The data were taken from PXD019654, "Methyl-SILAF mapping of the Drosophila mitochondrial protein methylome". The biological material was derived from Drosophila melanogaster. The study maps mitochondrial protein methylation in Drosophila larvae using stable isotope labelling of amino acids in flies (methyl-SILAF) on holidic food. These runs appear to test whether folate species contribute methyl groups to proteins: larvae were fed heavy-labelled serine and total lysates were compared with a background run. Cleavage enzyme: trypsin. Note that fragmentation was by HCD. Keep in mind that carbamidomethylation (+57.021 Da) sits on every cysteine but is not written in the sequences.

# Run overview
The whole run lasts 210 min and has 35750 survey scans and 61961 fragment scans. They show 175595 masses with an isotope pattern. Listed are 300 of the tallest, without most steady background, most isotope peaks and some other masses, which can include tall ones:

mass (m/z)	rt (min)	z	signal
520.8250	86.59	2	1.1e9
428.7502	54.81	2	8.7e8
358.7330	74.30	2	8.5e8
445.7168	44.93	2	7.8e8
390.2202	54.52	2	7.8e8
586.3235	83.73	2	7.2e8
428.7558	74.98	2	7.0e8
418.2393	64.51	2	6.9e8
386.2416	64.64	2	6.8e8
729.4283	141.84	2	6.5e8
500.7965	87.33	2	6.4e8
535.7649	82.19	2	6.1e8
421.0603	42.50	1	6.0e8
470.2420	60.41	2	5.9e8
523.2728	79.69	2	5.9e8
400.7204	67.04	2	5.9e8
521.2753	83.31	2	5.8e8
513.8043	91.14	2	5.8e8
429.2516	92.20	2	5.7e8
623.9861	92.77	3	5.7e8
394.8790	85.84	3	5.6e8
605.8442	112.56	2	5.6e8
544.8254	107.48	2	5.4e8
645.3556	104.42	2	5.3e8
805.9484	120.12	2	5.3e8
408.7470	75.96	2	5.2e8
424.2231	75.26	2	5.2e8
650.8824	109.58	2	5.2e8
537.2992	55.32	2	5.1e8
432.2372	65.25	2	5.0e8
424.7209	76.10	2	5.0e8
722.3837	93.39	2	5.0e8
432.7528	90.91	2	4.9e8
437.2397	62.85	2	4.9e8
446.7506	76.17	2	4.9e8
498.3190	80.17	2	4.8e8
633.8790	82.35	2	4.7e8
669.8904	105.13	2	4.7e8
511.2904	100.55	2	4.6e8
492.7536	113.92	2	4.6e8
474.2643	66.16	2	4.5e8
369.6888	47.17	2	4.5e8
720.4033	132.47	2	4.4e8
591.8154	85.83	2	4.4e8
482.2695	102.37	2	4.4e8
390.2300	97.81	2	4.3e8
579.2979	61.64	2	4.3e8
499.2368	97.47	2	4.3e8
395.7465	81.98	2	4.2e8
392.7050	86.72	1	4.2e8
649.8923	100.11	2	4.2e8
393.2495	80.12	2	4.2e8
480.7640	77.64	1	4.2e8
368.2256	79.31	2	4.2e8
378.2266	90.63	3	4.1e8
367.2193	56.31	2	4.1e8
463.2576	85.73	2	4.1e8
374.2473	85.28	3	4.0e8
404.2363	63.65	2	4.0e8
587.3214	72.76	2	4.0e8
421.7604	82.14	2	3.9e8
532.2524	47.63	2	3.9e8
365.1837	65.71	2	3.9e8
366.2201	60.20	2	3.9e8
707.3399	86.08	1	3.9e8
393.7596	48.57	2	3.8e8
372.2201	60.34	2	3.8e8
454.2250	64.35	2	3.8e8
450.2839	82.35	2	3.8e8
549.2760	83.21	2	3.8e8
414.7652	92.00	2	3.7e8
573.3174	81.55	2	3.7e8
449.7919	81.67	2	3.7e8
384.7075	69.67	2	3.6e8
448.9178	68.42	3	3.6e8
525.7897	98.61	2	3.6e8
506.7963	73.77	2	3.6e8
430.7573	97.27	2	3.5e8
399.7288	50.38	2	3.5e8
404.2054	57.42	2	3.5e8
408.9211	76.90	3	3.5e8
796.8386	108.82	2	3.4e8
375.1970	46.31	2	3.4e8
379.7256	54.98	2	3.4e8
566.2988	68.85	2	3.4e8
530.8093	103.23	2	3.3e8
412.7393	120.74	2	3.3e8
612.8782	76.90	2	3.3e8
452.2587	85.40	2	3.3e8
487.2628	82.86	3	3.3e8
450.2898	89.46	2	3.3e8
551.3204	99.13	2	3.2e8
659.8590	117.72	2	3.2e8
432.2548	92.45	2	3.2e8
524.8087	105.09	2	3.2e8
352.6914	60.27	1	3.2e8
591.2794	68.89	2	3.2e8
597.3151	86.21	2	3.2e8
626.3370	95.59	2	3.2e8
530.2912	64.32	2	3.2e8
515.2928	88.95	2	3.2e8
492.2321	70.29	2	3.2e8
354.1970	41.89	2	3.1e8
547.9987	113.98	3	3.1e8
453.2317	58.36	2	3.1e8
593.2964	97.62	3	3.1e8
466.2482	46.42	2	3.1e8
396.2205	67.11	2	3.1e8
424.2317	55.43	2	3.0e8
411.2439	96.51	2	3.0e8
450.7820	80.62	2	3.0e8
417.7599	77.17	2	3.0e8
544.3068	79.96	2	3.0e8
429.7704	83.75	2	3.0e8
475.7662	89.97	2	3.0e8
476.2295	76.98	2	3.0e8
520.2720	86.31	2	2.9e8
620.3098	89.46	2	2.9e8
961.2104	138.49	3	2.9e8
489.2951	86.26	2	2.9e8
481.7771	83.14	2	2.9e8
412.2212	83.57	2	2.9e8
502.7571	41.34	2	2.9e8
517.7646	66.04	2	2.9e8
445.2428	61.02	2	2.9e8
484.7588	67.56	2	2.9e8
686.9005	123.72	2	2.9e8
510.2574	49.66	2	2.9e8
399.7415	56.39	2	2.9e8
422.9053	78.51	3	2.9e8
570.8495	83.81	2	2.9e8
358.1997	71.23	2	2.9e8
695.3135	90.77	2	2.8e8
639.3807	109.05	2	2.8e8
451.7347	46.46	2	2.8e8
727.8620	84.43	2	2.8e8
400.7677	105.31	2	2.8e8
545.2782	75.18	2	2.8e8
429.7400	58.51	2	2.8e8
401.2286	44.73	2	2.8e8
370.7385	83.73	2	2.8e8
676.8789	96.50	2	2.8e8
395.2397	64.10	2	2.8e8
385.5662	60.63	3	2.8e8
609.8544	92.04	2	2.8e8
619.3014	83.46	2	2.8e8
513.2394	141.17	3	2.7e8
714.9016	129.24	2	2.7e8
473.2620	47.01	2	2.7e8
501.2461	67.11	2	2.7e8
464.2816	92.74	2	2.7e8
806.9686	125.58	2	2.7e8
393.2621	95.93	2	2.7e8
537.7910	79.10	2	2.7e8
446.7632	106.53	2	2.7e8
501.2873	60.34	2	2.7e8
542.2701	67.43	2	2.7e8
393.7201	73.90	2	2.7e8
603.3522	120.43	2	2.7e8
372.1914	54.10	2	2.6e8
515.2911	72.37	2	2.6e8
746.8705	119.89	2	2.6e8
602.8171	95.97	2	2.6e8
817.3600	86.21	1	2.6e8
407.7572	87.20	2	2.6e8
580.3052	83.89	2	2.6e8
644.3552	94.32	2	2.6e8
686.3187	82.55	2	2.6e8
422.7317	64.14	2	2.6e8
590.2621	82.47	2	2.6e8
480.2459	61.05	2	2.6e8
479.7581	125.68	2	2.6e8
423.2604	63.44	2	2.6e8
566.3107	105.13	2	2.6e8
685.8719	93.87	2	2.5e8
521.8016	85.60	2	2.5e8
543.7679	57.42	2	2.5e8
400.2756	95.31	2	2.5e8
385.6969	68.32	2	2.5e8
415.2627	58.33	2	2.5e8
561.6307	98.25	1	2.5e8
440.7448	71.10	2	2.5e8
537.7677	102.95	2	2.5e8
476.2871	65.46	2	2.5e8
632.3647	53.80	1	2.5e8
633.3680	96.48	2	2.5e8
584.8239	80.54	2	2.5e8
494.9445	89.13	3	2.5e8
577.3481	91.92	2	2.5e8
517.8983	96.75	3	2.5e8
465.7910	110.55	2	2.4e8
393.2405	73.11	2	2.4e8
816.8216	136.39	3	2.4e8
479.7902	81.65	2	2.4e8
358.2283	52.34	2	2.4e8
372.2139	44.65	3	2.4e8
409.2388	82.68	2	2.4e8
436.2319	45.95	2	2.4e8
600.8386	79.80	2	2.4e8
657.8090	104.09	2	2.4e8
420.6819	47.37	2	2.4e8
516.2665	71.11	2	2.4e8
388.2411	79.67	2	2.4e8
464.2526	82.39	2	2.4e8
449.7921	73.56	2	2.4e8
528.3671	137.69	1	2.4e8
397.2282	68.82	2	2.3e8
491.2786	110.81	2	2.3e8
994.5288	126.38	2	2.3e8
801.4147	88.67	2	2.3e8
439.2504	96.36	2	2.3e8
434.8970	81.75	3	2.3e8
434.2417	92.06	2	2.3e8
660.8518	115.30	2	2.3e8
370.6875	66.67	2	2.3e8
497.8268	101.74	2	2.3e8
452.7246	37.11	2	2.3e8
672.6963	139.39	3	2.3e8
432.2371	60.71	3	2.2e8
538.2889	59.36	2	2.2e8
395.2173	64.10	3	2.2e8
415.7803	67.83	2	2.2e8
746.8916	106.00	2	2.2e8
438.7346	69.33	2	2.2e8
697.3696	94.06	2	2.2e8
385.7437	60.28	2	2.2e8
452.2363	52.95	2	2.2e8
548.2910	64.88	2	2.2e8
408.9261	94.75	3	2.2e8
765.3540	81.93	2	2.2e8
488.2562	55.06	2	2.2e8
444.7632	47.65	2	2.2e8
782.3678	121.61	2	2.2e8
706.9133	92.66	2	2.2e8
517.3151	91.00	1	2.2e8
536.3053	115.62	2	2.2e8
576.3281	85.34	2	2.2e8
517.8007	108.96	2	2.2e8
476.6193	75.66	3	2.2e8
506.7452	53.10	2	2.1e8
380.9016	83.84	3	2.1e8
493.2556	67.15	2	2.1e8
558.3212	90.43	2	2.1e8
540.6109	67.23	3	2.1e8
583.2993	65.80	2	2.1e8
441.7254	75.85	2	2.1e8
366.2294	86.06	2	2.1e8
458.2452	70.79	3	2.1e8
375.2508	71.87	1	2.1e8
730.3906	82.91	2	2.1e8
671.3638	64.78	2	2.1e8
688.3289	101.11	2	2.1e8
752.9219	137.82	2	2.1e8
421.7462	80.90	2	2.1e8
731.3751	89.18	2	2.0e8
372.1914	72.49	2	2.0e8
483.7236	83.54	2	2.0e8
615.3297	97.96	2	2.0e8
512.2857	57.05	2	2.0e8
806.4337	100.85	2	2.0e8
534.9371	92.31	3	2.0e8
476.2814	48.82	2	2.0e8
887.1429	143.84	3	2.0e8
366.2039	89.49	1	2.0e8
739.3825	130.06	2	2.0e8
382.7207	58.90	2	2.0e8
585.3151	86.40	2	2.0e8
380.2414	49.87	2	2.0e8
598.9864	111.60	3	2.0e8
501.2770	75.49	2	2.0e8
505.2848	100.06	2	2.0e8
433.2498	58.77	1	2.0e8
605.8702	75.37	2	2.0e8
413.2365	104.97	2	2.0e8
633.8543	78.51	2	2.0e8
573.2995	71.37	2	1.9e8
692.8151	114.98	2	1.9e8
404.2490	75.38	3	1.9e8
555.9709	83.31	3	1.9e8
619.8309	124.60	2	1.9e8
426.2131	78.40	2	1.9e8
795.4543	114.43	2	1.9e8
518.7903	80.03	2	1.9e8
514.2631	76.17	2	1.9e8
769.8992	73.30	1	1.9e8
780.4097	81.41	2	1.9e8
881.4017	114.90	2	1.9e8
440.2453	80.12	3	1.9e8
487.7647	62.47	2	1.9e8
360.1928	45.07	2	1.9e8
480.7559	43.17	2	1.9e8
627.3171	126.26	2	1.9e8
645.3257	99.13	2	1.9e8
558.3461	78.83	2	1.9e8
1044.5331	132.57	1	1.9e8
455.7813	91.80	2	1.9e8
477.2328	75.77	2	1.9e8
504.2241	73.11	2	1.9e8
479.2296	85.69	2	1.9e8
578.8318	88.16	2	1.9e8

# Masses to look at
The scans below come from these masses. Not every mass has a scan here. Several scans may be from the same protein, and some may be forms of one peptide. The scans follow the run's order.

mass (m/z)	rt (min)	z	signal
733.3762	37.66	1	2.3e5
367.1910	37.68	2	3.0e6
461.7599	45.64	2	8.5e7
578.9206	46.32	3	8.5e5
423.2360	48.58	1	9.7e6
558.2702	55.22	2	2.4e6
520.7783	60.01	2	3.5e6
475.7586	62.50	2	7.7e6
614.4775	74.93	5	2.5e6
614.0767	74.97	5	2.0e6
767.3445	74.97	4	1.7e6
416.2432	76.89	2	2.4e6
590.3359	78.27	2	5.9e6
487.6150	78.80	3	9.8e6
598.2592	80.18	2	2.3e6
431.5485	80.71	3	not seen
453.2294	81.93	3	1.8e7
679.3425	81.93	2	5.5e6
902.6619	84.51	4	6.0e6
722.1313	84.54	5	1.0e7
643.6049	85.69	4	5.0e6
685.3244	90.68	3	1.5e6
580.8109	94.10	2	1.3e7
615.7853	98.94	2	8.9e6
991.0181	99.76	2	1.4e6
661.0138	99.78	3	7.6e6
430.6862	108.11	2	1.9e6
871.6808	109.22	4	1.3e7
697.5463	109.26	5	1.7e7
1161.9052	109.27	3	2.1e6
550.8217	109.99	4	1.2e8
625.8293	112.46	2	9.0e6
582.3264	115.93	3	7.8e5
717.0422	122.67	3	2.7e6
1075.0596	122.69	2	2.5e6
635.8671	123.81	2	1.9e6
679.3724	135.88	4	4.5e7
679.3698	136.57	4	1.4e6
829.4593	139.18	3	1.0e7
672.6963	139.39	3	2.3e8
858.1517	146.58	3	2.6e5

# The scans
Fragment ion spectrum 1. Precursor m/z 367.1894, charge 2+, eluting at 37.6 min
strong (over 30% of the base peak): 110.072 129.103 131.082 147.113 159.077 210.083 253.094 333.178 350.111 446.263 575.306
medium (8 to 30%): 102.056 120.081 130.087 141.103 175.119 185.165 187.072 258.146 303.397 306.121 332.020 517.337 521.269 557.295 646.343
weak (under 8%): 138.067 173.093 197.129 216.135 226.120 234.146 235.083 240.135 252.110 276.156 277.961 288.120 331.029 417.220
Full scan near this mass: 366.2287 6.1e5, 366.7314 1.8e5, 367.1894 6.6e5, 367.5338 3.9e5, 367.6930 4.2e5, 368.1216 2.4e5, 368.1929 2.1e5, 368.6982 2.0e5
Annotation:
m/z 147.113: y1 +K
m/z 276.156: y2 +E
m/z 333.178: y3 +G
m/z 446.263: y4 +L
m/z 575.306: y5 +E
m/z 646.343: y6 +A
m/z 159.077: b2 +SA
m/z 288.120: b3 +E
m/z 129.103: y1-18
m/z 130.087: y1-17
m/z 258.146: y2-18
m/z 557.295: y5-18
m/z 131.082: a2
m/z 187.072: GE internal
m/z 102.056: imm. E
Hits:
- SAELGEK - strong, 90%

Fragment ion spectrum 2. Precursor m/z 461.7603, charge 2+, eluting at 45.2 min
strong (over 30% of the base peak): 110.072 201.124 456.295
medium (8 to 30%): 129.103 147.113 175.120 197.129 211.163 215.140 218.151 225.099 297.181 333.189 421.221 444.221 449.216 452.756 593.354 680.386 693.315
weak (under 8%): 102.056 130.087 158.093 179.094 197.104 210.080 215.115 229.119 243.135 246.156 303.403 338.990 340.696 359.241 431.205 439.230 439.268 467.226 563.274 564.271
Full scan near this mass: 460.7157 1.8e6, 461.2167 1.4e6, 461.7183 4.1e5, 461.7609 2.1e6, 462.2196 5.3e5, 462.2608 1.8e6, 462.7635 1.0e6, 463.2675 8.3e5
Annotation:
m/z 175.120: y1 +R
m/z 246.156: y2 +A
m/z 359.241: y3 +I
m/z 456.295: y4 +P
m/z 593.354: y5 +H
m/z 297.181: y5^2
m/z 680.386: y6 +S
m/z 340.696: y6^2
m/z 243.135: b2 +EL
m/z 467.226: b4 +SH
m/z 158.093: y1-17
m/z 439.268: y4-17
m/z 449.216: b4-18
m/z 102.056: a1
m/z 215.140: a2
m/z 439.230: a4
m/z 452.756: p-18^2
m/z 197.104: SH-28 internal
m/z 201.124: LS internal
m/z 225.099: SH internal
m/z 110.072: imm. H
Hits:
- ELSHPIAR - very strong, 99%

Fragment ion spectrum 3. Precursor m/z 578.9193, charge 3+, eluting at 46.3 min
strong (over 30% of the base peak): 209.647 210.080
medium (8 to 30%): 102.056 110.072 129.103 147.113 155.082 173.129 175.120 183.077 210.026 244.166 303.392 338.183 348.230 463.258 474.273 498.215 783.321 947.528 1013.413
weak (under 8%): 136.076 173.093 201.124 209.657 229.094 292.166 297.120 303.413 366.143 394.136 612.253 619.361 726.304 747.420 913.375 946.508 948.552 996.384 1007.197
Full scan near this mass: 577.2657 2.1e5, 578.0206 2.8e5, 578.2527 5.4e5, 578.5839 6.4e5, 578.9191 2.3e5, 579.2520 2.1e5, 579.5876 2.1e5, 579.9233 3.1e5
Annotation:
m/z 175.120: y1 +R
m/z 338.183: y2 +Y
m/z 498.215: y3 +C
m/z 612.253: y4 +N
m/z 726.304: y5 +N
m/z 783.321: y6 +G
m/z 1013.413: y8 +TE
m/z 996.384: y8-17
m/z 183.077: b2-18
m/z 297.120: b3-18
m/z 102.056: a1
m/z 173.093: a2
m/z 136.076: imm. Y
Hits:
- EANNYKTEGNNCYR picked at isotope +2 - very strong, 98%

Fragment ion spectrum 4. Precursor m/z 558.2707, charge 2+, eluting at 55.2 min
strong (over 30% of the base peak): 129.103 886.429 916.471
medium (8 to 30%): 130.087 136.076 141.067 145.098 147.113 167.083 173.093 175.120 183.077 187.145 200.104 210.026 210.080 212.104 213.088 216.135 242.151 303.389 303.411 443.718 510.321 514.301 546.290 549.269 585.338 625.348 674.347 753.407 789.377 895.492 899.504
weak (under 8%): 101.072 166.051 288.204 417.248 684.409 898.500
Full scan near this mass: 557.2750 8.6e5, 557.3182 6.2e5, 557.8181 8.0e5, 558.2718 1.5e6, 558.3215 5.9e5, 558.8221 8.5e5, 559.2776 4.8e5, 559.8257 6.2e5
Annotation:
m/z 175.120: y1 +R
m/z 417.248: y3 +LE
m/z 546.290: y4 +E
m/z 674.347: y5 +Q
m/z 789.377: y6 +D
m/z 886.429: y7 +P
m/z 443.718: y7^2
m/z 141.067: b2-18
m/z 212.104: b3-18
m/z 549.269: p-18^2
m/z 101.072: imm. Q
Hits:
- GTAPDQELER - very strong, 99%

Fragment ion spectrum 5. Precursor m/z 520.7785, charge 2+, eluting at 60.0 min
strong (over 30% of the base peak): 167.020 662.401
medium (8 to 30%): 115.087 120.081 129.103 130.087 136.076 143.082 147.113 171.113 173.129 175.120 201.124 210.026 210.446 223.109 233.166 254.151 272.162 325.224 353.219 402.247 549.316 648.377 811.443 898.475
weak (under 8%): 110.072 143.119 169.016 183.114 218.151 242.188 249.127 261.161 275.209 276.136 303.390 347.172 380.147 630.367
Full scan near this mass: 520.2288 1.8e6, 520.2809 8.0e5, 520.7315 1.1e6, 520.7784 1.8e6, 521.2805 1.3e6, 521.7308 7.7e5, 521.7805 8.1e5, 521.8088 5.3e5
Annotation:
m/z 147.113: y1 +K
m/z 275.209: y2 +K
m/z 648.377: y5 +EML
m/z 811.443: y6 +Y
m/z 898.475: y7 +S
m/z 143.082: b2 +AA
m/z 129.103: y1-18
m/z 130.087: y1-17
m/z 630.367: y5-18
m/z 115.087: a2
m/z 380.147: SYE internal
m/z 136.076: imm. Y
Hits:
- AASYEMLKK - very strong, 99%

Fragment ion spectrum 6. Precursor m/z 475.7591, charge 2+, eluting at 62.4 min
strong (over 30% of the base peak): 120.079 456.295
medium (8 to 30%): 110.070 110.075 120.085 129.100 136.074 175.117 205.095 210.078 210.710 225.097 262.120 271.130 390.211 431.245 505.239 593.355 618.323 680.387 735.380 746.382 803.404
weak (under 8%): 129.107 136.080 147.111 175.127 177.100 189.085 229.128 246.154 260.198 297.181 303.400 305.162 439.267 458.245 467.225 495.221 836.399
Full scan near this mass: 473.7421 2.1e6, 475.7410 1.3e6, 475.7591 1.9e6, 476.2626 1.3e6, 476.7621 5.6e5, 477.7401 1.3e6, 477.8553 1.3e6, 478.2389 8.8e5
Relative to scan 2, this peptide measures about 28.00 Da heavier. The peaks in common include that scan's y1, y2, y4, y5, y5^2 and y6. Moved by the same mass: that scan's b2 to 271.130, b4 to 495.221.
Annotation:
m/z 175.117: y1 +R
m/z 246.154: y2 +A
m/z 456.295: y4 +PI
m/z 593.355: y5 +H
m/z 297.181: y5^2
m/z 680.387: y6 +S
m/z 271.130: b2 +[Formyl]-EL
m/z 495.221: b4 +SH
m/z 229.128: y2-17
m/z 439.267: y4-17
m/z 467.225: a4
m/z 110.070: imm. H
Hits:
- [Formyl]-ELSHPIAR - strong, 85%
- another sequence or form - very weak, 15%

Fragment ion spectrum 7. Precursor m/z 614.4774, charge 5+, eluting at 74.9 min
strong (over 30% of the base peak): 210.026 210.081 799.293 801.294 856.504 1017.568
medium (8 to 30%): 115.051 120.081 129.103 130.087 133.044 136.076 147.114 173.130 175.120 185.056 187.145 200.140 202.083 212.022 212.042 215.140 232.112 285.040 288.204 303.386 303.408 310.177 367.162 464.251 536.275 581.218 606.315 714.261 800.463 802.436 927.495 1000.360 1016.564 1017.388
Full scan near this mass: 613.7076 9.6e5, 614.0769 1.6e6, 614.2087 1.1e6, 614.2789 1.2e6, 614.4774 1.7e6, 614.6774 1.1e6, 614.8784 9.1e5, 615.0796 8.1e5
Annotation:
m/z 147.114: y1 +K
m/z 310.177: y2 +Y
m/z 536.275: y4 +PE
m/z 202.083: b2 +SN
m/z 129.103: y1-18
m/z 130.087: y1-17
m/z 185.056: b2-17
m/z 133.044: imm. C(cam)
m/z 136.076: imm. Y
Hits:
- SNNLECVTVCHM[Oxidation]HTEGPGEYAKPEYK picked at isotope +2 - weak, 50%
- SNNLECVTVCHMHTEGP[Oxidation]GEYAKPEYK picked at isotope +2 - very weak, 5%
- another sequence or form - weak, 45%

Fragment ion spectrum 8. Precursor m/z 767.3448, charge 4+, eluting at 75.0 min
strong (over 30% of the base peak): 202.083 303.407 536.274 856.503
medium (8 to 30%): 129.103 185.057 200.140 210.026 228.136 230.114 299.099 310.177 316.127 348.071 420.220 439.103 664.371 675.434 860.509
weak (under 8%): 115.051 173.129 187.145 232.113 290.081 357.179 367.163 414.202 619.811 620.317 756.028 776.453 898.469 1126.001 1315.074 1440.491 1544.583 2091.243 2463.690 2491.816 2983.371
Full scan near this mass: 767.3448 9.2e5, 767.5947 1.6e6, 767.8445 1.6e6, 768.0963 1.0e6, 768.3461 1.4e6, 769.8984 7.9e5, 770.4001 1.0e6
Annotation:
m/z 310.177: y2 +YK
m/z 536.274: y4 +PE
m/z 664.371: y5 +K
m/z 898.469: y7 +YA
m/z 619.811: y11^2
m/z 202.083: b2 +SN
m/z 316.127: b3 +N
m/z 129.103: y1-18
m/z 185.057: b2-17
m/z 299.099: b3-17
m/z 357.179: NLE internal
m/z 620.317: y11^2 iso1
Hits:
- SNNLECVTVCHM[Oxidation]HTEGPGEYAKPEYK - strong, 90%

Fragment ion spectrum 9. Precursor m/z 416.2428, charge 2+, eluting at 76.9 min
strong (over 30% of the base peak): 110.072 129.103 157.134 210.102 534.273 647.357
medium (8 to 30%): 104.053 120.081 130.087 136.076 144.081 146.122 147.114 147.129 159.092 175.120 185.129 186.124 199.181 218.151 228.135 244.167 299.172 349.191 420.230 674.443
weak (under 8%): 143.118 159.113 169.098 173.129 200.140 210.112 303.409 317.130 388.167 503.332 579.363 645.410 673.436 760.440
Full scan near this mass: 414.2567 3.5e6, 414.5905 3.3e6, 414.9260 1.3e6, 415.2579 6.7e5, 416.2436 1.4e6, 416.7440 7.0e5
Annotation:
m/z 147.114: y1 +K
m/z 218.151: y2 +A
m/z 349.191: y3 +M
m/z 420.230: y4 +A
m/z 534.273: y5 +N
m/z 647.357: y6 +L
m/z 760.440: y7 +L
m/z 185.129: b2 +AL
m/z 129.103: y1-18
m/z 130.087: y1-17
m/z 200.140: y2-18
m/z 157.134: a2
m/z 228.135: LN internal
m/z 299.172: LNA internal
m/z 317.130: NAM internal
m/z 388.167: NAMA internal
m/z 104.053: imm. M
Hits:
- ALLNAMAK - very strong, 99%

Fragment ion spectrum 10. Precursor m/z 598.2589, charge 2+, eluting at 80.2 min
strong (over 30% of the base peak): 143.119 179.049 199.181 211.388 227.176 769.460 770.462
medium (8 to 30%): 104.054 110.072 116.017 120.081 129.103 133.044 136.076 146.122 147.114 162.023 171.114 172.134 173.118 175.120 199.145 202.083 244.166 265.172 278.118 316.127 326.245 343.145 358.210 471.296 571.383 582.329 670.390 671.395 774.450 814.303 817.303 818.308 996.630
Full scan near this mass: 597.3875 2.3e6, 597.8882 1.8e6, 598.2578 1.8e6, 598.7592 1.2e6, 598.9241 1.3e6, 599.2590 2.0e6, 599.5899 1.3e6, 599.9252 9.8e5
Annotation:
m/z 179.049: y1 +C
m/z 278.118: y2 +V
m/z 202.083: b2 +SN
m/z 316.127: b3 +N
m/z 133.044: imm. C(cam)
Hits:
- SNNLECVTVC - weak, 60%
- another sequence or form - weak, 40%

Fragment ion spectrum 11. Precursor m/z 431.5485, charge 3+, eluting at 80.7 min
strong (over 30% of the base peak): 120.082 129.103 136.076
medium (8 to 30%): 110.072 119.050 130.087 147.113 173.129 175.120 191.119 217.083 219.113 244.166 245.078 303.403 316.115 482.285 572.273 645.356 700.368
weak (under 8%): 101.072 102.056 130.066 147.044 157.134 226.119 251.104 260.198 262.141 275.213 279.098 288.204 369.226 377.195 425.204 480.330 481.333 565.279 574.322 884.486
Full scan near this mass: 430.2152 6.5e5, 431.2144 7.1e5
Annotation:
m/z 147.113: y1 +K
m/z 262.141: y2 +D
m/z 425.204: y3 +Y
m/z 572.273: y4 +F
m/z 700.368: y5 +K
m/z 884.486: y7 +AI
m/z 279.098: b2 +YD
m/z 129.103: y1-18
m/z 130.087: y1-17
m/z 251.104: a2
m/z 217.083: DE-28 internal
m/z 245.078: DE internal
m/z 316.115: DEA internal
m/z 102.056: imm. E
m/z 120.082: imm. F
m/z 136.076: imm. Y
Hits:
- YDEAIKFYDK picked at isotope +1 - very strong, 99%

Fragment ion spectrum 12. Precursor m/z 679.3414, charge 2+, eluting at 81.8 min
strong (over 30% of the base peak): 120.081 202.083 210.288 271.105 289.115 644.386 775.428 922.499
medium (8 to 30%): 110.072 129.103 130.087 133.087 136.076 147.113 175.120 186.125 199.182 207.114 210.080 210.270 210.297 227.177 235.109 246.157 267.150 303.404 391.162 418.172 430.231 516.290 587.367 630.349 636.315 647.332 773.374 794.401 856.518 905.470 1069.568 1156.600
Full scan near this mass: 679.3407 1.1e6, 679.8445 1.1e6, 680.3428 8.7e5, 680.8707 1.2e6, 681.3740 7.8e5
Annotation:
m/z 147.113: y1 +K
m/z 587.367: y5
m/z 644.386: y6 +G
m/z 775.428: y7 +M
m/z 922.499: y8 +F
m/z 1069.568: y9 +F
m/z 1156.600: y10 +S
m/z 202.083: b2 +SN
m/z 289.115: b3 +S
m/z 129.103: y1-18
m/z 130.087: y1-17
m/z 905.470: y8-17
m/z 271.105: b3-18
m/z 418.172: b4-18
m/z 207.114: SF-28 internal
m/z 235.109: SF internal
m/z 120.081: imm. F
Hits:
- SNSFFMGANVRK - very strong, 99%

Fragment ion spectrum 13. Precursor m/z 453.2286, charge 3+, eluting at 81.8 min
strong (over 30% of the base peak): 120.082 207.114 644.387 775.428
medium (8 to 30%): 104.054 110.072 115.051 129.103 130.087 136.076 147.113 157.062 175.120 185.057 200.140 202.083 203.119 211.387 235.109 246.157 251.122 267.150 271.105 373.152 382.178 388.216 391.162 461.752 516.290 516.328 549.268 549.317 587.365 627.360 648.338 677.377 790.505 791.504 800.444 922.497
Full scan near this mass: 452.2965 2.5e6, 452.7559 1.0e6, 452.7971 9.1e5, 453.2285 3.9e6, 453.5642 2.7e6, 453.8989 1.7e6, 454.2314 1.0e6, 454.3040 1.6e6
Same neutral mass as scan 12, in a different charge state and at about the same time. The peaks in common include scan 12's b2, y1, y5, y6, y7 and y8.
Annotation:
m/z 147.113: y1 +K
m/z 516.328: y4 +NVR
m/z 587.365: y5 +A
m/z 644.387: y6 +G
m/z 775.428: y7 +M
m/z 388.216: y7^2
m/z 922.497: y8 +F
m/z 461.752: y8^2
m/z 202.083: b2 +SN
m/z 129.103: y1-18
m/z 130.087: y1-17
m/z 627.360: y6-17
m/z 185.057: b2-17
m/z 271.105: b3-18
m/z 207.114: SF-28 internal
m/z 235.109: SF internal
m/z 382.178: SFF internal
m/z 104.054: imm. M
m/z 120.082: imm. F
Hits:
- SNSFFMGANVRK - very strong, 99%

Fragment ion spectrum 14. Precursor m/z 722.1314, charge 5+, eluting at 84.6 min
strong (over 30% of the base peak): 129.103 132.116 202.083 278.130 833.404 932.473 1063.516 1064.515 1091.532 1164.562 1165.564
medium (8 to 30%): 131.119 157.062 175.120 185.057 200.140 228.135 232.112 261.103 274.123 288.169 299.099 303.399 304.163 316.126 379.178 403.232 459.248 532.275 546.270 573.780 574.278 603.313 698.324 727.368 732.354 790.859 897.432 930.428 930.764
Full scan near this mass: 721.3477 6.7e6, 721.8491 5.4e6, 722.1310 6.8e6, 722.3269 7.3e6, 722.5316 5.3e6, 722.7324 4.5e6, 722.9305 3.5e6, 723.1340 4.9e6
Annotation:
m/z 175.120: y1 +R
m/z 459.248: y3 +HF
m/z 574.278: y4 +D
m/z 1091.532: y8
m/z 546.270: y8^2
m/z 727.368: y11^2 +YAK
m/z 897.432: y15^2
m/z 930.428: y23^3
m/z 202.083: b2 +SN
m/z 316.126: b3 +N
m/z 185.057: b2-17
m/z 299.099: b3-17
m/z 930.764: y23^3 iso1
Hits:
- SNNLECVTVCHMHTEGPGEYAKPEYKDHFR picked at isotope +1 - strong, 90%

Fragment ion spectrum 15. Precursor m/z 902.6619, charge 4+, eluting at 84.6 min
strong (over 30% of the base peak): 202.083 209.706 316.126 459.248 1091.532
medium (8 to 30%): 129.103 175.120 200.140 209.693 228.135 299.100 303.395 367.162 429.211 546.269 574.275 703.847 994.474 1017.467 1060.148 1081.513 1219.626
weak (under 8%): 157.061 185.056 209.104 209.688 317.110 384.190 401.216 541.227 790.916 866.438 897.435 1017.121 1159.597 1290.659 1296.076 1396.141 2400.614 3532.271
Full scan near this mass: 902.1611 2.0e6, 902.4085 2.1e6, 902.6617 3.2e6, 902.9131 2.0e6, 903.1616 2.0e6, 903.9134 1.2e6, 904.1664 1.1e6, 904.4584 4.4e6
Annotation:
m/z 175.120: y1 +R
m/z 459.248: y3 +HF
m/z 574.275: y4 +D
m/z 994.474: y7 +EYK
m/z 1091.532: y8 +P
m/z 546.269: y8^2
m/z 1219.626: y9 +K
m/z 1290.659: y10 +A
m/z 897.435: y15^2
m/z 202.083: b2 +SN
m/z 316.126: b3 +N
m/z 429.211: b4 +L
m/z 1017.467: b9
m/z 185.056: b2-17
m/z 299.100: b3-17
m/z 541.227: b5-17
m/z 401.216: a4
m/z 200.140: AK internal
m/z 228.135: NL internal
Hits:
- SNNLECVTVCHMHTEGPGEYAKPEYKDHFR picked at isotope +2 - strong, 90%

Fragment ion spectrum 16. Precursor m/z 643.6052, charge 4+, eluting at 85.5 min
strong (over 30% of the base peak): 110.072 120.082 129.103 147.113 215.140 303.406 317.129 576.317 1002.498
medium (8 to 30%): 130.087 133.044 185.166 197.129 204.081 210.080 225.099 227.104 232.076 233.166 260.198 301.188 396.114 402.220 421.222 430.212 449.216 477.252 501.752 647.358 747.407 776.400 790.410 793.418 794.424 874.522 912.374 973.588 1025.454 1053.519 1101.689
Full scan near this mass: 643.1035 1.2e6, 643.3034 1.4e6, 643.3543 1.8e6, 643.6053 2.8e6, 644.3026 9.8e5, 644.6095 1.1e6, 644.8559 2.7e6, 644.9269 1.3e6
Annotation:
m/z 147.113: y1 +K
m/z 477.252: y4 +ACV
m/z 576.317: y5 +V
m/z 647.358: y6 +A
m/z 776.400: y7 +E
m/z 1002.498: y9 +PE
m/z 501.752: y9^2
m/z 129.103: y1-18
m/z 130.087: y1-17
m/z 449.216: b4-18
m/z 215.140: a2
m/z 430.212: VACV internal
m/z 110.072: imm. H
m/z 133.044: imm. C(cam)
Hits:
- ELSHPIAREPPIVKPEEAVACVK picked at isotope +2 - strong, 90%

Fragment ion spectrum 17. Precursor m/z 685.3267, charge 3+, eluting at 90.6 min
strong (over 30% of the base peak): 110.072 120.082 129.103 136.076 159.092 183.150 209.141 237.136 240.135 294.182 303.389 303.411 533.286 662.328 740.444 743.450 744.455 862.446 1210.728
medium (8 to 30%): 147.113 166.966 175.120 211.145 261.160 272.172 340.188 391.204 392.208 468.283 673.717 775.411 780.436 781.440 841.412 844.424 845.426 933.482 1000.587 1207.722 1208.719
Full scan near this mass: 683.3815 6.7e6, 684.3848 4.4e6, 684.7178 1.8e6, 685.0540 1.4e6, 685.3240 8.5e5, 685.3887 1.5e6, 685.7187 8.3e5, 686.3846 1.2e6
Annotation:
m/z 175.120: y1 +R
m/z 272.172: y2 +P
m/z 533.286: y4 +FN
m/z 662.328: y5 +E
m/z 775.411: y6 +L
m/z 862.446: y7 +S
m/z 933.482: y8 +A
m/z 845.426: y7-17
m/z 120.082: imm. F
m/z 159.092: imm. W
Hits:
- WSNVKEDCTASLEFNPR picked at isotope +1 - strong, 90%

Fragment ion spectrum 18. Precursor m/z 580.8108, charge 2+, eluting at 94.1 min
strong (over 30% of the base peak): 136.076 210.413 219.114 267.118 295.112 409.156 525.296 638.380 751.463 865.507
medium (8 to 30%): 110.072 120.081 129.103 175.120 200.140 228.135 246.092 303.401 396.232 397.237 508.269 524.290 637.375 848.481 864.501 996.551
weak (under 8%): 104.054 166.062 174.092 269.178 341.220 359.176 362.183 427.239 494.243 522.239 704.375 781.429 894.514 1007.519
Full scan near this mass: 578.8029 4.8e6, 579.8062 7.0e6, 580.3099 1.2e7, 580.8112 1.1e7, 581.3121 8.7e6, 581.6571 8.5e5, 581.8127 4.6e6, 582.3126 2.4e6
Annotation:
m/z 781.429: y6
m/z 894.514: y7 +I
m/z 704.375: b6
m/z 129.103: y1-18
m/z 362.183: b3-18
m/z 110.072: imm. H
m/z 120.081: imm. F
m/z 136.076: imm. Y
Hits:
- HEIPNLFYK - weak, 60%
- another sequence or form - weak, 40%

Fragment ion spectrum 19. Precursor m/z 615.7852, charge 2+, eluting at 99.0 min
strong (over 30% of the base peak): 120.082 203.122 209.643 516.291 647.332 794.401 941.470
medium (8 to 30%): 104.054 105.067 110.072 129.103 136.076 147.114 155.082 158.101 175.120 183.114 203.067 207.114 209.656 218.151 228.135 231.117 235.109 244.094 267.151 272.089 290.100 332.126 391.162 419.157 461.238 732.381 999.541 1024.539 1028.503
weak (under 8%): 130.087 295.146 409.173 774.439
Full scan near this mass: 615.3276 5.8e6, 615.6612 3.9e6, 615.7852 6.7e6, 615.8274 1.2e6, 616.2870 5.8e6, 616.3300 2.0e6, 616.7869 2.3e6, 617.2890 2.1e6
Annotation:
m/z 175.120: y1 +R
m/z 516.291: y5
m/z 647.332: y6 +M
m/z 794.401: y7 +F
m/z 941.470: y8 +F
m/z 1028.503: y9 +S
m/z 203.067: b2 +SN[Deamidated]
m/z 290.100: b3 +S
m/z 272.089: b3-18
m/z 419.157: b4-18
m/z 207.114: SF-28 internal
m/z 235.109: SF internal
m/z 267.151: FF-28 internal
m/z 295.146: FF internal
m/z 104.054: imm. M
m/z 120.082: imm. F
Hits:
- SN[Deamidated]SFFMGANVR - very strong, 98%

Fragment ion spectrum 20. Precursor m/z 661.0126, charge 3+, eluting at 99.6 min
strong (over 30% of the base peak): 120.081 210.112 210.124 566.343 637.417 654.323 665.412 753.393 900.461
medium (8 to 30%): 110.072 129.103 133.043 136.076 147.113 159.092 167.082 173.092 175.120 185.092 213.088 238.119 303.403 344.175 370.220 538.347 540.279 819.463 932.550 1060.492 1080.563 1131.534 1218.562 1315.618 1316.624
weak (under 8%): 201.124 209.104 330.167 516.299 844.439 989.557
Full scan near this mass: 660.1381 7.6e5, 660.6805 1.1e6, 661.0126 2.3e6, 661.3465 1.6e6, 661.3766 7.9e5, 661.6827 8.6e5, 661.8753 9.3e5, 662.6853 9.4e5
Annotation:
m/z 175.120: y1 +R
m/z 540.279: y4 +TYT
m/z 654.323: y5 +N
m/z 753.393: y6 +V
m/z 900.461: y7 +F
m/z 1060.492: y8 +C
m/z 1131.534: y9 +A
m/z 1218.562: y10 +S
m/z 1315.618: y11 +P
m/z 370.220: b3 +NRV
m/z 566.343: b5 +PV
m/z 665.412: b6 +V
m/z 1080.563: b10
m/z 538.347: a5
m/z 637.417: a6
m/z 167.082: PS-18 internal
m/z 185.092: PS internal
m/z 120.081: imm. F
m/z 133.043: imm. C(cam)
m/z 136.076: imm. Y
m/z 1316.624: y11 iso1
Hits:
- NRVPVVPSACFVNTYTR picked at isotope +1 - very strong, 99%

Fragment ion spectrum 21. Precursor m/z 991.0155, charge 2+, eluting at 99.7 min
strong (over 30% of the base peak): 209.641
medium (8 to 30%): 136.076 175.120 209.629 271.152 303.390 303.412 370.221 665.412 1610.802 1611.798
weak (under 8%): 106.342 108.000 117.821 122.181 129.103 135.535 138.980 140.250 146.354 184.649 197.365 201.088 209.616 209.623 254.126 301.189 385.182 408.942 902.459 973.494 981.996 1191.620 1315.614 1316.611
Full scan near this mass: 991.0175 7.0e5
Annotation:
m/z 175.120: y1 +R
m/z 1315.614: y11
m/z 1610.802: y14 +PVV
m/z 271.152: b2 +NR
m/z 370.221: b3 +V
m/z 665.412: b6 +PVV
m/z 254.126: b2-17
m/z 981.996: p-17^2
m/z 136.076: imm. Y
m/z 1316.611: y11 iso1
m/z 1611.798: y14 iso1
Hits:
- NRVPVVPSACFVNTYTR picked at isotope +1 - strong, 85%
- another sequence or form - very weak, 15%

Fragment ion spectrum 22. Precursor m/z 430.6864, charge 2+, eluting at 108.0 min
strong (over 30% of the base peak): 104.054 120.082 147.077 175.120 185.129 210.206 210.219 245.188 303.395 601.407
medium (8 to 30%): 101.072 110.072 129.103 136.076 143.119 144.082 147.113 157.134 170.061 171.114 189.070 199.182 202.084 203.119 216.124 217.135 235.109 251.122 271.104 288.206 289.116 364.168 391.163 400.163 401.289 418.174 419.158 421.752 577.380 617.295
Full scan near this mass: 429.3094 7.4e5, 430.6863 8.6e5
Annotation: none made
Hits: unassigned

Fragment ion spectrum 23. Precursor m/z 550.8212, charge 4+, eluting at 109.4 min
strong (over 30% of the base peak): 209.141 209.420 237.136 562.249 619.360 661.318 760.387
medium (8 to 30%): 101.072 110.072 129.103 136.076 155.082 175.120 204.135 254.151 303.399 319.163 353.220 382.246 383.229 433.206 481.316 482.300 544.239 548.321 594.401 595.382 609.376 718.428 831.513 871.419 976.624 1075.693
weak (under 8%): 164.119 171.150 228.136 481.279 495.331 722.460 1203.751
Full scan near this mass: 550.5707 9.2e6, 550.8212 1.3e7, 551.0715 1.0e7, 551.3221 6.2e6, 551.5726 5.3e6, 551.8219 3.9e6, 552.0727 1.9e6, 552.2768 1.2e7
Annotation: none made
Hits: not identified

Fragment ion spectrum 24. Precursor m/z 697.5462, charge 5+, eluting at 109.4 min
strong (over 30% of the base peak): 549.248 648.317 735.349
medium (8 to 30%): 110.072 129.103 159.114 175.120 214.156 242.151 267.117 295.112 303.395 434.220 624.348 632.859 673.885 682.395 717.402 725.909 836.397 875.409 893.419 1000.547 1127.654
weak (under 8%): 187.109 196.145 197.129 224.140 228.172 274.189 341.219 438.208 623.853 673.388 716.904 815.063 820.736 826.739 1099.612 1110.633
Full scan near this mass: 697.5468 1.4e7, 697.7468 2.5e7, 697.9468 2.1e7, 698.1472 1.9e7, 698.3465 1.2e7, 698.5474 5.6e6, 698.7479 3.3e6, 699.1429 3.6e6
Annotation:
m/z 175.120: y1 +R
m/z 274.189: y2 +V
m/z 434.220: y3 +C
m/z 549.248: y4 +D
m/z 648.317: y5 +V
m/z 735.349: y6 +S
m/z 836.397: y7 +T
m/z 893.419: y8 +G
m/z 242.151: b2 +QI
m/z 341.219: b3 +V
m/z 1127.654: b10
m/z 632.859: b11^2 +H
m/z 682.395: b12^2 +V
m/z 725.909: b13^2 +S
m/z 826.739: b22^3
m/z 875.409: y8-18
m/z 438.208: y8-18^2
m/z 224.140: b2-18
m/z 1110.633: b10-17
m/z 623.853: b11-18^2
m/z 624.348: b11-17^2
m/z 673.388: b12-18^2
m/z 673.885: b12-17^2
m/z 716.904: b13-18^2
m/z 717.402: b13-17^2
m/z 214.156: a2
m/z 159.114: VS-28 internal
m/z 187.109: VS internal
m/z 228.172: VK internal
m/z 110.072: imm. H
Hits:
- QIVKPDVSFIHVSPPDNHGYCSLGTSVDCVR - very strong, 99%

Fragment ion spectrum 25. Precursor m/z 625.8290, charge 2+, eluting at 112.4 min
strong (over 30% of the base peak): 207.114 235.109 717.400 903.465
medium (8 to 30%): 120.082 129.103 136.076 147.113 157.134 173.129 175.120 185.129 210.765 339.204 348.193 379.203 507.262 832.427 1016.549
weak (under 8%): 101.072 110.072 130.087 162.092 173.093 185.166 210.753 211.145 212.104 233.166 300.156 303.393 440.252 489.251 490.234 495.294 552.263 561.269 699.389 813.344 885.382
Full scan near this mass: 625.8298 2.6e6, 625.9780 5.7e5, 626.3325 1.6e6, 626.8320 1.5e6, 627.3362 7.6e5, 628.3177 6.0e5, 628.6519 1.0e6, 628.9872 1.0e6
Annotation:
m/z 147.113: y1 +K
m/z 379.203: y3 +TM
m/z 507.262: y4 +Q
m/z 717.400: y6 +PL
m/z 832.427: y7 +D
m/z 903.465: y8 +A
m/z 1016.549: y9 +I
m/z 235.109: b2 +SF
m/z 348.193: b3 +I
m/z 129.103: y1-18
m/z 130.087: y1-17
m/z 489.251: y4-18
m/z 490.234: y4-17
m/z 699.389: y6-18
m/z 207.114: a2
m/z 157.134: IA-28 internal
m/z 185.129: IA internal
m/z 211.145: PL internal
m/z 300.156: IAD internal
m/z 339.204: PLQ internal
m/z 440.252: PLQT internal
m/z 101.072: imm. Q
m/z 120.082: imm. F
Hits:
- SFIADPLQTMK - very strong, 99%

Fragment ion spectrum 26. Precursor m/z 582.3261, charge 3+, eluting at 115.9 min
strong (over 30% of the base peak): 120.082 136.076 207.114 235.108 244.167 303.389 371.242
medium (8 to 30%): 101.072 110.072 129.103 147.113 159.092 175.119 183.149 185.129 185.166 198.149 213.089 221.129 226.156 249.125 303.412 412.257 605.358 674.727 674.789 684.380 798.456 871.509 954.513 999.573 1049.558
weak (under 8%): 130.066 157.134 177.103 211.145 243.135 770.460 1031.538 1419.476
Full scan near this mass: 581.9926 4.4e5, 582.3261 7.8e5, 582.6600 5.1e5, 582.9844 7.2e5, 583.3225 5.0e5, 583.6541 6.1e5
Annotation:
m/z 147.113: y1 +K
m/z 244.167: y2 +P
m/z 412.257: y4 +PA
m/z 770.460: y7 +MKV
m/z 871.509: y8 +T
m/z 999.573: y9 +Q
m/z 605.358: y11^2 +PL
m/z 235.108: b2 +SF
m/z 129.103: y1-18
m/z 226.156: y2-18
m/z 207.114: a2
m/z 101.072: imm. Q
m/z 120.082: imm. F
Hits:
- SFIADPLQTMKVPAPK picked at isotope +2 - very strong, 99%

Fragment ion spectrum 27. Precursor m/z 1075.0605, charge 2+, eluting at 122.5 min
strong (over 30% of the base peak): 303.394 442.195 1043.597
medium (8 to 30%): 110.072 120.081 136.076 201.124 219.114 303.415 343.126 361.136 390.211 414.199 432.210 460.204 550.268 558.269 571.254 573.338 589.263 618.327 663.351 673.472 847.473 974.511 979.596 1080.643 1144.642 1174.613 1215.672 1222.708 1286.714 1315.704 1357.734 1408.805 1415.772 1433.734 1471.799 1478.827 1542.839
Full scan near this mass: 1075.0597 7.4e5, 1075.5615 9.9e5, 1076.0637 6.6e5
Annotation:
m/z 550.268: y5
m/z 663.351: y6 +L
m/z 847.473: y8 +AL
m/z 1043.597: y10 +PV
m/z 1144.642: y11 +T
m/z 1215.672: y12 +A
m/z 1286.714: y13 +A
m/z 1471.799: y16 +GGA
m/z 1542.839: y17 +A
m/z 361.136: b4
m/z 460.204: b5 +V
m/z 201.124: y2-17
m/z 979.596: y10-64
m/z 1080.643: y11-64
m/z 1478.827: y17-64
m/z 343.126: b4-18
m/z 442.195: b5-18
m/z 589.263: b6-18
m/z 432.210: a5
m/z 219.114: FA internal
m/z 120.081: imm. F
Hits:
- SGDTVFAGGAAATPVALLNAM[Oxidation]AK - very strong, 99%

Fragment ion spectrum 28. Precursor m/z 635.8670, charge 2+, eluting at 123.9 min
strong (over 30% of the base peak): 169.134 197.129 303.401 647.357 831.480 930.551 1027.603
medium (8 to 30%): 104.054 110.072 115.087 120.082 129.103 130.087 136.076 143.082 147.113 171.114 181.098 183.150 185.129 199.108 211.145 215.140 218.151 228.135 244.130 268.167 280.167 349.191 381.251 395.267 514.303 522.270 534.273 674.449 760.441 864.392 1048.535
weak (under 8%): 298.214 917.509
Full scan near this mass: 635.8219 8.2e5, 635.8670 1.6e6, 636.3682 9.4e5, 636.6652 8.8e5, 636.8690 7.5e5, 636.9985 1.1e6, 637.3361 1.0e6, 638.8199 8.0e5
Relative to scan 9, the neutral mass is about 439.25 Da heavier. Shared peaks include that scan's y1, y2, y3, y5, y6 and y7.
Annotation:
m/z 147.113: y1 +K
m/z 218.151: y2 +A
m/z 349.191: y3 +M
m/z 534.273: y5 +NA
m/z 647.357: y6 +L
m/z 760.441: y7 +L
m/z 831.480: y8 +A
m/z 930.551: y9 +V
m/z 1027.603: y10 +P
m/z 514.303: y10^2
m/z 143.082: b2 +AA
m/z 244.130: b3 +T
m/z 129.103: y1-18
m/z 130.087: y1-17
m/z 115.087: a2
m/z 169.134: PV-28 internal
m/z 171.114: VA internal
m/z 181.098: TP-18 internal
m/z 185.129: AL internal
m/z 197.129: PV internal
m/z 199.108: TP internal
m/z 228.135: LN internal
m/z 268.167: PVA internal
m/z 298.214: ALL internal
m/z 381.251: PVAL internal
m/z 104.054: imm. M
Hits:
- AATPVALLNAMAK - very strong, 99%

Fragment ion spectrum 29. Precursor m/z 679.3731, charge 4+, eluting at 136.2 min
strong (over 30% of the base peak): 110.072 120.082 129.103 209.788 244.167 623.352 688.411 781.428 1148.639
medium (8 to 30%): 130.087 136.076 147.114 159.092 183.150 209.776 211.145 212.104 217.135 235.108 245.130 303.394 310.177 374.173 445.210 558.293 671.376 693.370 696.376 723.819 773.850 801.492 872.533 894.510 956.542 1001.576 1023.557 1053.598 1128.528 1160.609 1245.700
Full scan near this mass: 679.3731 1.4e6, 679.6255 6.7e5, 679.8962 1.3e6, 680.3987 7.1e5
Annotation:
m/z 147.114: y1 +K
m/z 310.177: y2 +Y
m/z 781.428: y6
m/z 894.510: y7 +I
m/z 1023.557: y8 +E
m/z 1160.609: y9 +H
m/z 129.103: y1-18
m/z 130.087: y1-17
m/z 110.072: imm. H
m/z 120.082: imm. F
m/z 136.076: imm. Y
Hits:
- KAVADGRGDNVPIFLHEIPNLFYK picked at isotope +1 - strong, 90%

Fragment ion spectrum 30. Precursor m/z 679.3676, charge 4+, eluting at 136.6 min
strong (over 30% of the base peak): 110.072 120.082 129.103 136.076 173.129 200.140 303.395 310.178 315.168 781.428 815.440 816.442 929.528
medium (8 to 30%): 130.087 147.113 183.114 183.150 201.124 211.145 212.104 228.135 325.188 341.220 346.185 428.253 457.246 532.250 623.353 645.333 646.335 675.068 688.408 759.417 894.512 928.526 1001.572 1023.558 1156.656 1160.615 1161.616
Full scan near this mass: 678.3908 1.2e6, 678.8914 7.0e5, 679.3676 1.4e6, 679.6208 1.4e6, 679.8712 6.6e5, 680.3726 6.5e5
Annotation:
m/z 147.113: y1 +K
m/z 310.178: y2 +Y
m/z 457.246: y3 +F
m/z 781.428: y6 +PNL
m/z 894.512: y7 +I
m/z 1023.558: y8 +E
m/z 1160.615: y9 +H
m/z 200.140: b2 +KA
m/z 129.103: y1-18
m/z 130.087: y1-17
m/z 183.114: b2-17
m/z 325.188: IPN internal
m/z 110.072: imm. H
m/z 120.082: imm. F
m/z 136.076: imm. Y
m/z 1161.616: y9 iso1
Hits:
- KAVADGRGDN[Deamidated]VPIFLHEIPNLFYK - very weak, 30%
- KAVADGRGDNVPIFLHEIPNLFYK picked at isotope +1 - very weak, 10%
- another sequence or form - weak, 60%

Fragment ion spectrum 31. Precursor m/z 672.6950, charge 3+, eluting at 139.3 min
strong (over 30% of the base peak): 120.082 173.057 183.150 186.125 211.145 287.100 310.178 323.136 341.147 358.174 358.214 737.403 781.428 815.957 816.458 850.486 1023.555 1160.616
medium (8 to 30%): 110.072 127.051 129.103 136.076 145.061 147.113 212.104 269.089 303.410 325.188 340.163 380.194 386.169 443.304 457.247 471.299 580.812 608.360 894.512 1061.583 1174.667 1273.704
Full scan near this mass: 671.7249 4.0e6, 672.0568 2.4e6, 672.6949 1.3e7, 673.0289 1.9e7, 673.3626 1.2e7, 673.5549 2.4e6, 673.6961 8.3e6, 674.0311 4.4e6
Annotation:
m/z 147.113: y1 +K
m/z 310.178: y2 +Y
m/z 457.247: y3 +F
m/z 781.428: y6 +PNL
m/z 894.512: y7 +I
m/z 1023.555: y8 +E
m/z 1160.616: y9 +H
m/z 580.812: y9^2
m/z 1273.704: y10 +L
m/z 815.957: y13^2 +PIF
m/z 173.057: b2 +GD
m/z 287.100: b3 +N
m/z 386.169: b4 +V
m/z 129.103: y1-18
m/z 269.089: b3-18
m/z 145.061: a2
m/z 358.174: a4
m/z 183.150: PI-28 internal
m/z 211.145: PI internal
m/z 212.104: PN internal
m/z 325.188: IPN internal
m/z 358.214: PIF internal
m/z 380.194: LHE internal
m/z 471.299: PIFL internal
m/z 608.360: PIFLH internal
m/z 737.403: PIFLHE internal
m/z 110.072: imm. H
m/z 120.082: imm. F
m/z 136.076: imm. Y
m/z 816.458: y13^2 iso1
Hits:
- GDNVPIFLHEIPNLFYK - very strong, 99%

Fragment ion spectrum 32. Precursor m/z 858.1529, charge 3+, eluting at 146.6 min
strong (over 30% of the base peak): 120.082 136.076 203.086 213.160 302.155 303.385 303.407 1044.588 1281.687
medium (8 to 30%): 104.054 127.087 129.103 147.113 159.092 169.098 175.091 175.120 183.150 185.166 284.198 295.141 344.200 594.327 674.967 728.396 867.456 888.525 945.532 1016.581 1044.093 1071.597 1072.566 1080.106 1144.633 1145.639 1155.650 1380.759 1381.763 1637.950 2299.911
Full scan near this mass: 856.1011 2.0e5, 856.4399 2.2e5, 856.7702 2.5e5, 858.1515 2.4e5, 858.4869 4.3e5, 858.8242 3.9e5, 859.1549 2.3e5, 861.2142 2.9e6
Annotation:
m/z 175.120: y1 +R
m/z 945.532: y7
m/z 1016.581: y8 +A
m/z 1144.633: y9 +Q
m/z 1281.687: y10 +H
m/z 1380.759: y11 +V
m/z 1044.093: y18^2
m/z 203.086: b2 +AM
m/z 302.155: b3 +V
m/z 175.091: a2
m/z 284.198: VLA internal
m/z 344.200: MVL internal
m/z 594.327: PTNPAL internal
m/z 104.054: imm. M
m/z 159.092: imm. W
m/z 1145.639: y9 iso1
m/z 1381.763: y11 iso1
Hits:
- AMVLAPTNPALIVHQAIMVLQWR - strong, 90%

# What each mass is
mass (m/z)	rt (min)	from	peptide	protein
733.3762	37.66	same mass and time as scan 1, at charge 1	SAELGEK	Tom70
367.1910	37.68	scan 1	SAELGEK	Tom70
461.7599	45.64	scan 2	ELSHPIAR	GM14349p (Q9VAC1)
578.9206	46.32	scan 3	EANNYKTEGNNCYR picked at isotope +2	Tom70
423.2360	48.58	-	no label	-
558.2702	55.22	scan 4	GTAPDQELER	Tom70
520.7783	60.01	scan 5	AASYEMLKK	Tom70
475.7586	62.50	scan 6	[Formyl]-ELSHPIAR	GM14349p (Q9VAC1)
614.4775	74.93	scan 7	SNNLECVTVCHM[Oxidation]HTEGPGEYAKPEYK picked at isotope +2 (uncertain)	GM14349p (Q9VAC1), if the peptide is right
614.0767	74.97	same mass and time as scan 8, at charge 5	SNNLECVTVCHM[Oxidation]HTEGPGEYAKPEYK	GM14349p (Q9VAC1)
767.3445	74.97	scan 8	SNNLECVTVCHM[Oxidation]HTEGPGEYAKPEYK	GM14349p (Q9VAC1)
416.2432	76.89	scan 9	ALLNAMAK	GM14349p (Q9VAC1)
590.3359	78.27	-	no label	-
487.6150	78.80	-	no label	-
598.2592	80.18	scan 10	SNNLECVTVC (uncertain)	GM14349p (Q9VAC1), if the peptide is right
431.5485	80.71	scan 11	YDEAIKFYDK picked at isotope +1	Tom70
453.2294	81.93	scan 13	SNSFFMGANVRK	GM14349p (Q9VAC1)
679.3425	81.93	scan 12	SNSFFMGANVRK	GM14349p (Q9VAC1)
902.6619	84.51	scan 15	SNNLECVTVCHMHTEGPGEYAKPEYKDHFR picked at isotope +2	GM14349p (Q9VAC1)
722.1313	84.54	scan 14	SNNLECVTVCHMHTEGPGEYAKPEYKDHFR picked at isotope +1	GM14349p (Q9VAC1)
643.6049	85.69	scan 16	ELSHPIAREPPIVKPEEAVACVK picked at isotope +2	GM14349p (Q9VAC1)
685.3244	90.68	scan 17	WSNVKEDCTASLEFNPR picked at isotope +1	Tom70
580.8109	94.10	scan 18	HEIPNLFYK (uncertain)	GM14349p (Q9VAC1), if the peptide is right
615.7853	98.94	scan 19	SN[Deamidated]SFFMGANVR	GM14349p (Q9VAC1)
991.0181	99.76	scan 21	NRVPVVPSACFVNTYTR picked at isotope +1	Tom70
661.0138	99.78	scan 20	NRVPVVPSACFVNTYTR picked at isotope +1	Tom70
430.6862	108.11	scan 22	no label	-
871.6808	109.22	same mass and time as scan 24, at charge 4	QIVKPDVSFIHVSPPDNHGYCSLGTSVDCVR	GM14349p (Q9VAC1)
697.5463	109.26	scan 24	QIVKPDVSFIHVSPPDNHGYCSLGTSVDCVR	GM14349p (Q9VAC1)
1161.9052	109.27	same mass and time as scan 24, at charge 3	QIVKPDVSFIHVSPPDNHGYCSLGTSVDCVR	GM14349p (Q9VAC1)
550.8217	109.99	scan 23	no label	-
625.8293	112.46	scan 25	SFIADPLQTMK	Tom70
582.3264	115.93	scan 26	SFIADPLQTMKVPAPK picked at isotope +2	Tom70
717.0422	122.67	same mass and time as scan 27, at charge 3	SGDTVFAGGAAATPVALLNAM[Oxidation]AK	GM14349p (Q9VAC1)
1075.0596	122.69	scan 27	SGDTVFAGGAAATPVALLNAM[Oxidation]AK	GM14349p (Q9VAC1)
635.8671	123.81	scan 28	AATPVALLNAMAK	GM14349p (Q9VAC1)
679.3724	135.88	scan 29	KAVADGRGDNVPIFLHEIPNLFYK picked at isotope +1	GM14349p (Q9VAC1)
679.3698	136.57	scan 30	KAVADGRGDN[Deamidated]VPIFLHEIPNLFYK (only a guess)	GM14349p (Q9VAC1), if the peptide is right
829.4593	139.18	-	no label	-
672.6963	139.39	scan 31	GDNVPIFLHEIPNLFYK	GM14349p (Q9VAC1)
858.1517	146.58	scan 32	AMVLAPTNPALIVHQAIMVLQWR	Tom70

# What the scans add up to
- Scans 1, 3, 4, 5, 11, 17, 20, 21, 25, 26 and 32: 10 peptides of RE66761p (Tom70, Q8MT29). These scans cover residues 64-73, 77-83, 89-102, 106-115, 136-161, 222-254 and 469-491 of its 589 residues.
- Scans 2, 6, 8, 9, 12, 13, 14, 15, 16, 19, 24, 27, 28, 29 and 31: 12 peptides of GM14349p (anon-WO0153538.36, Q9VAC1). These scans cover residues 37-82 and 86-181 of its 477 residues. Scans 7, 10, 18 and 30 may belong here too.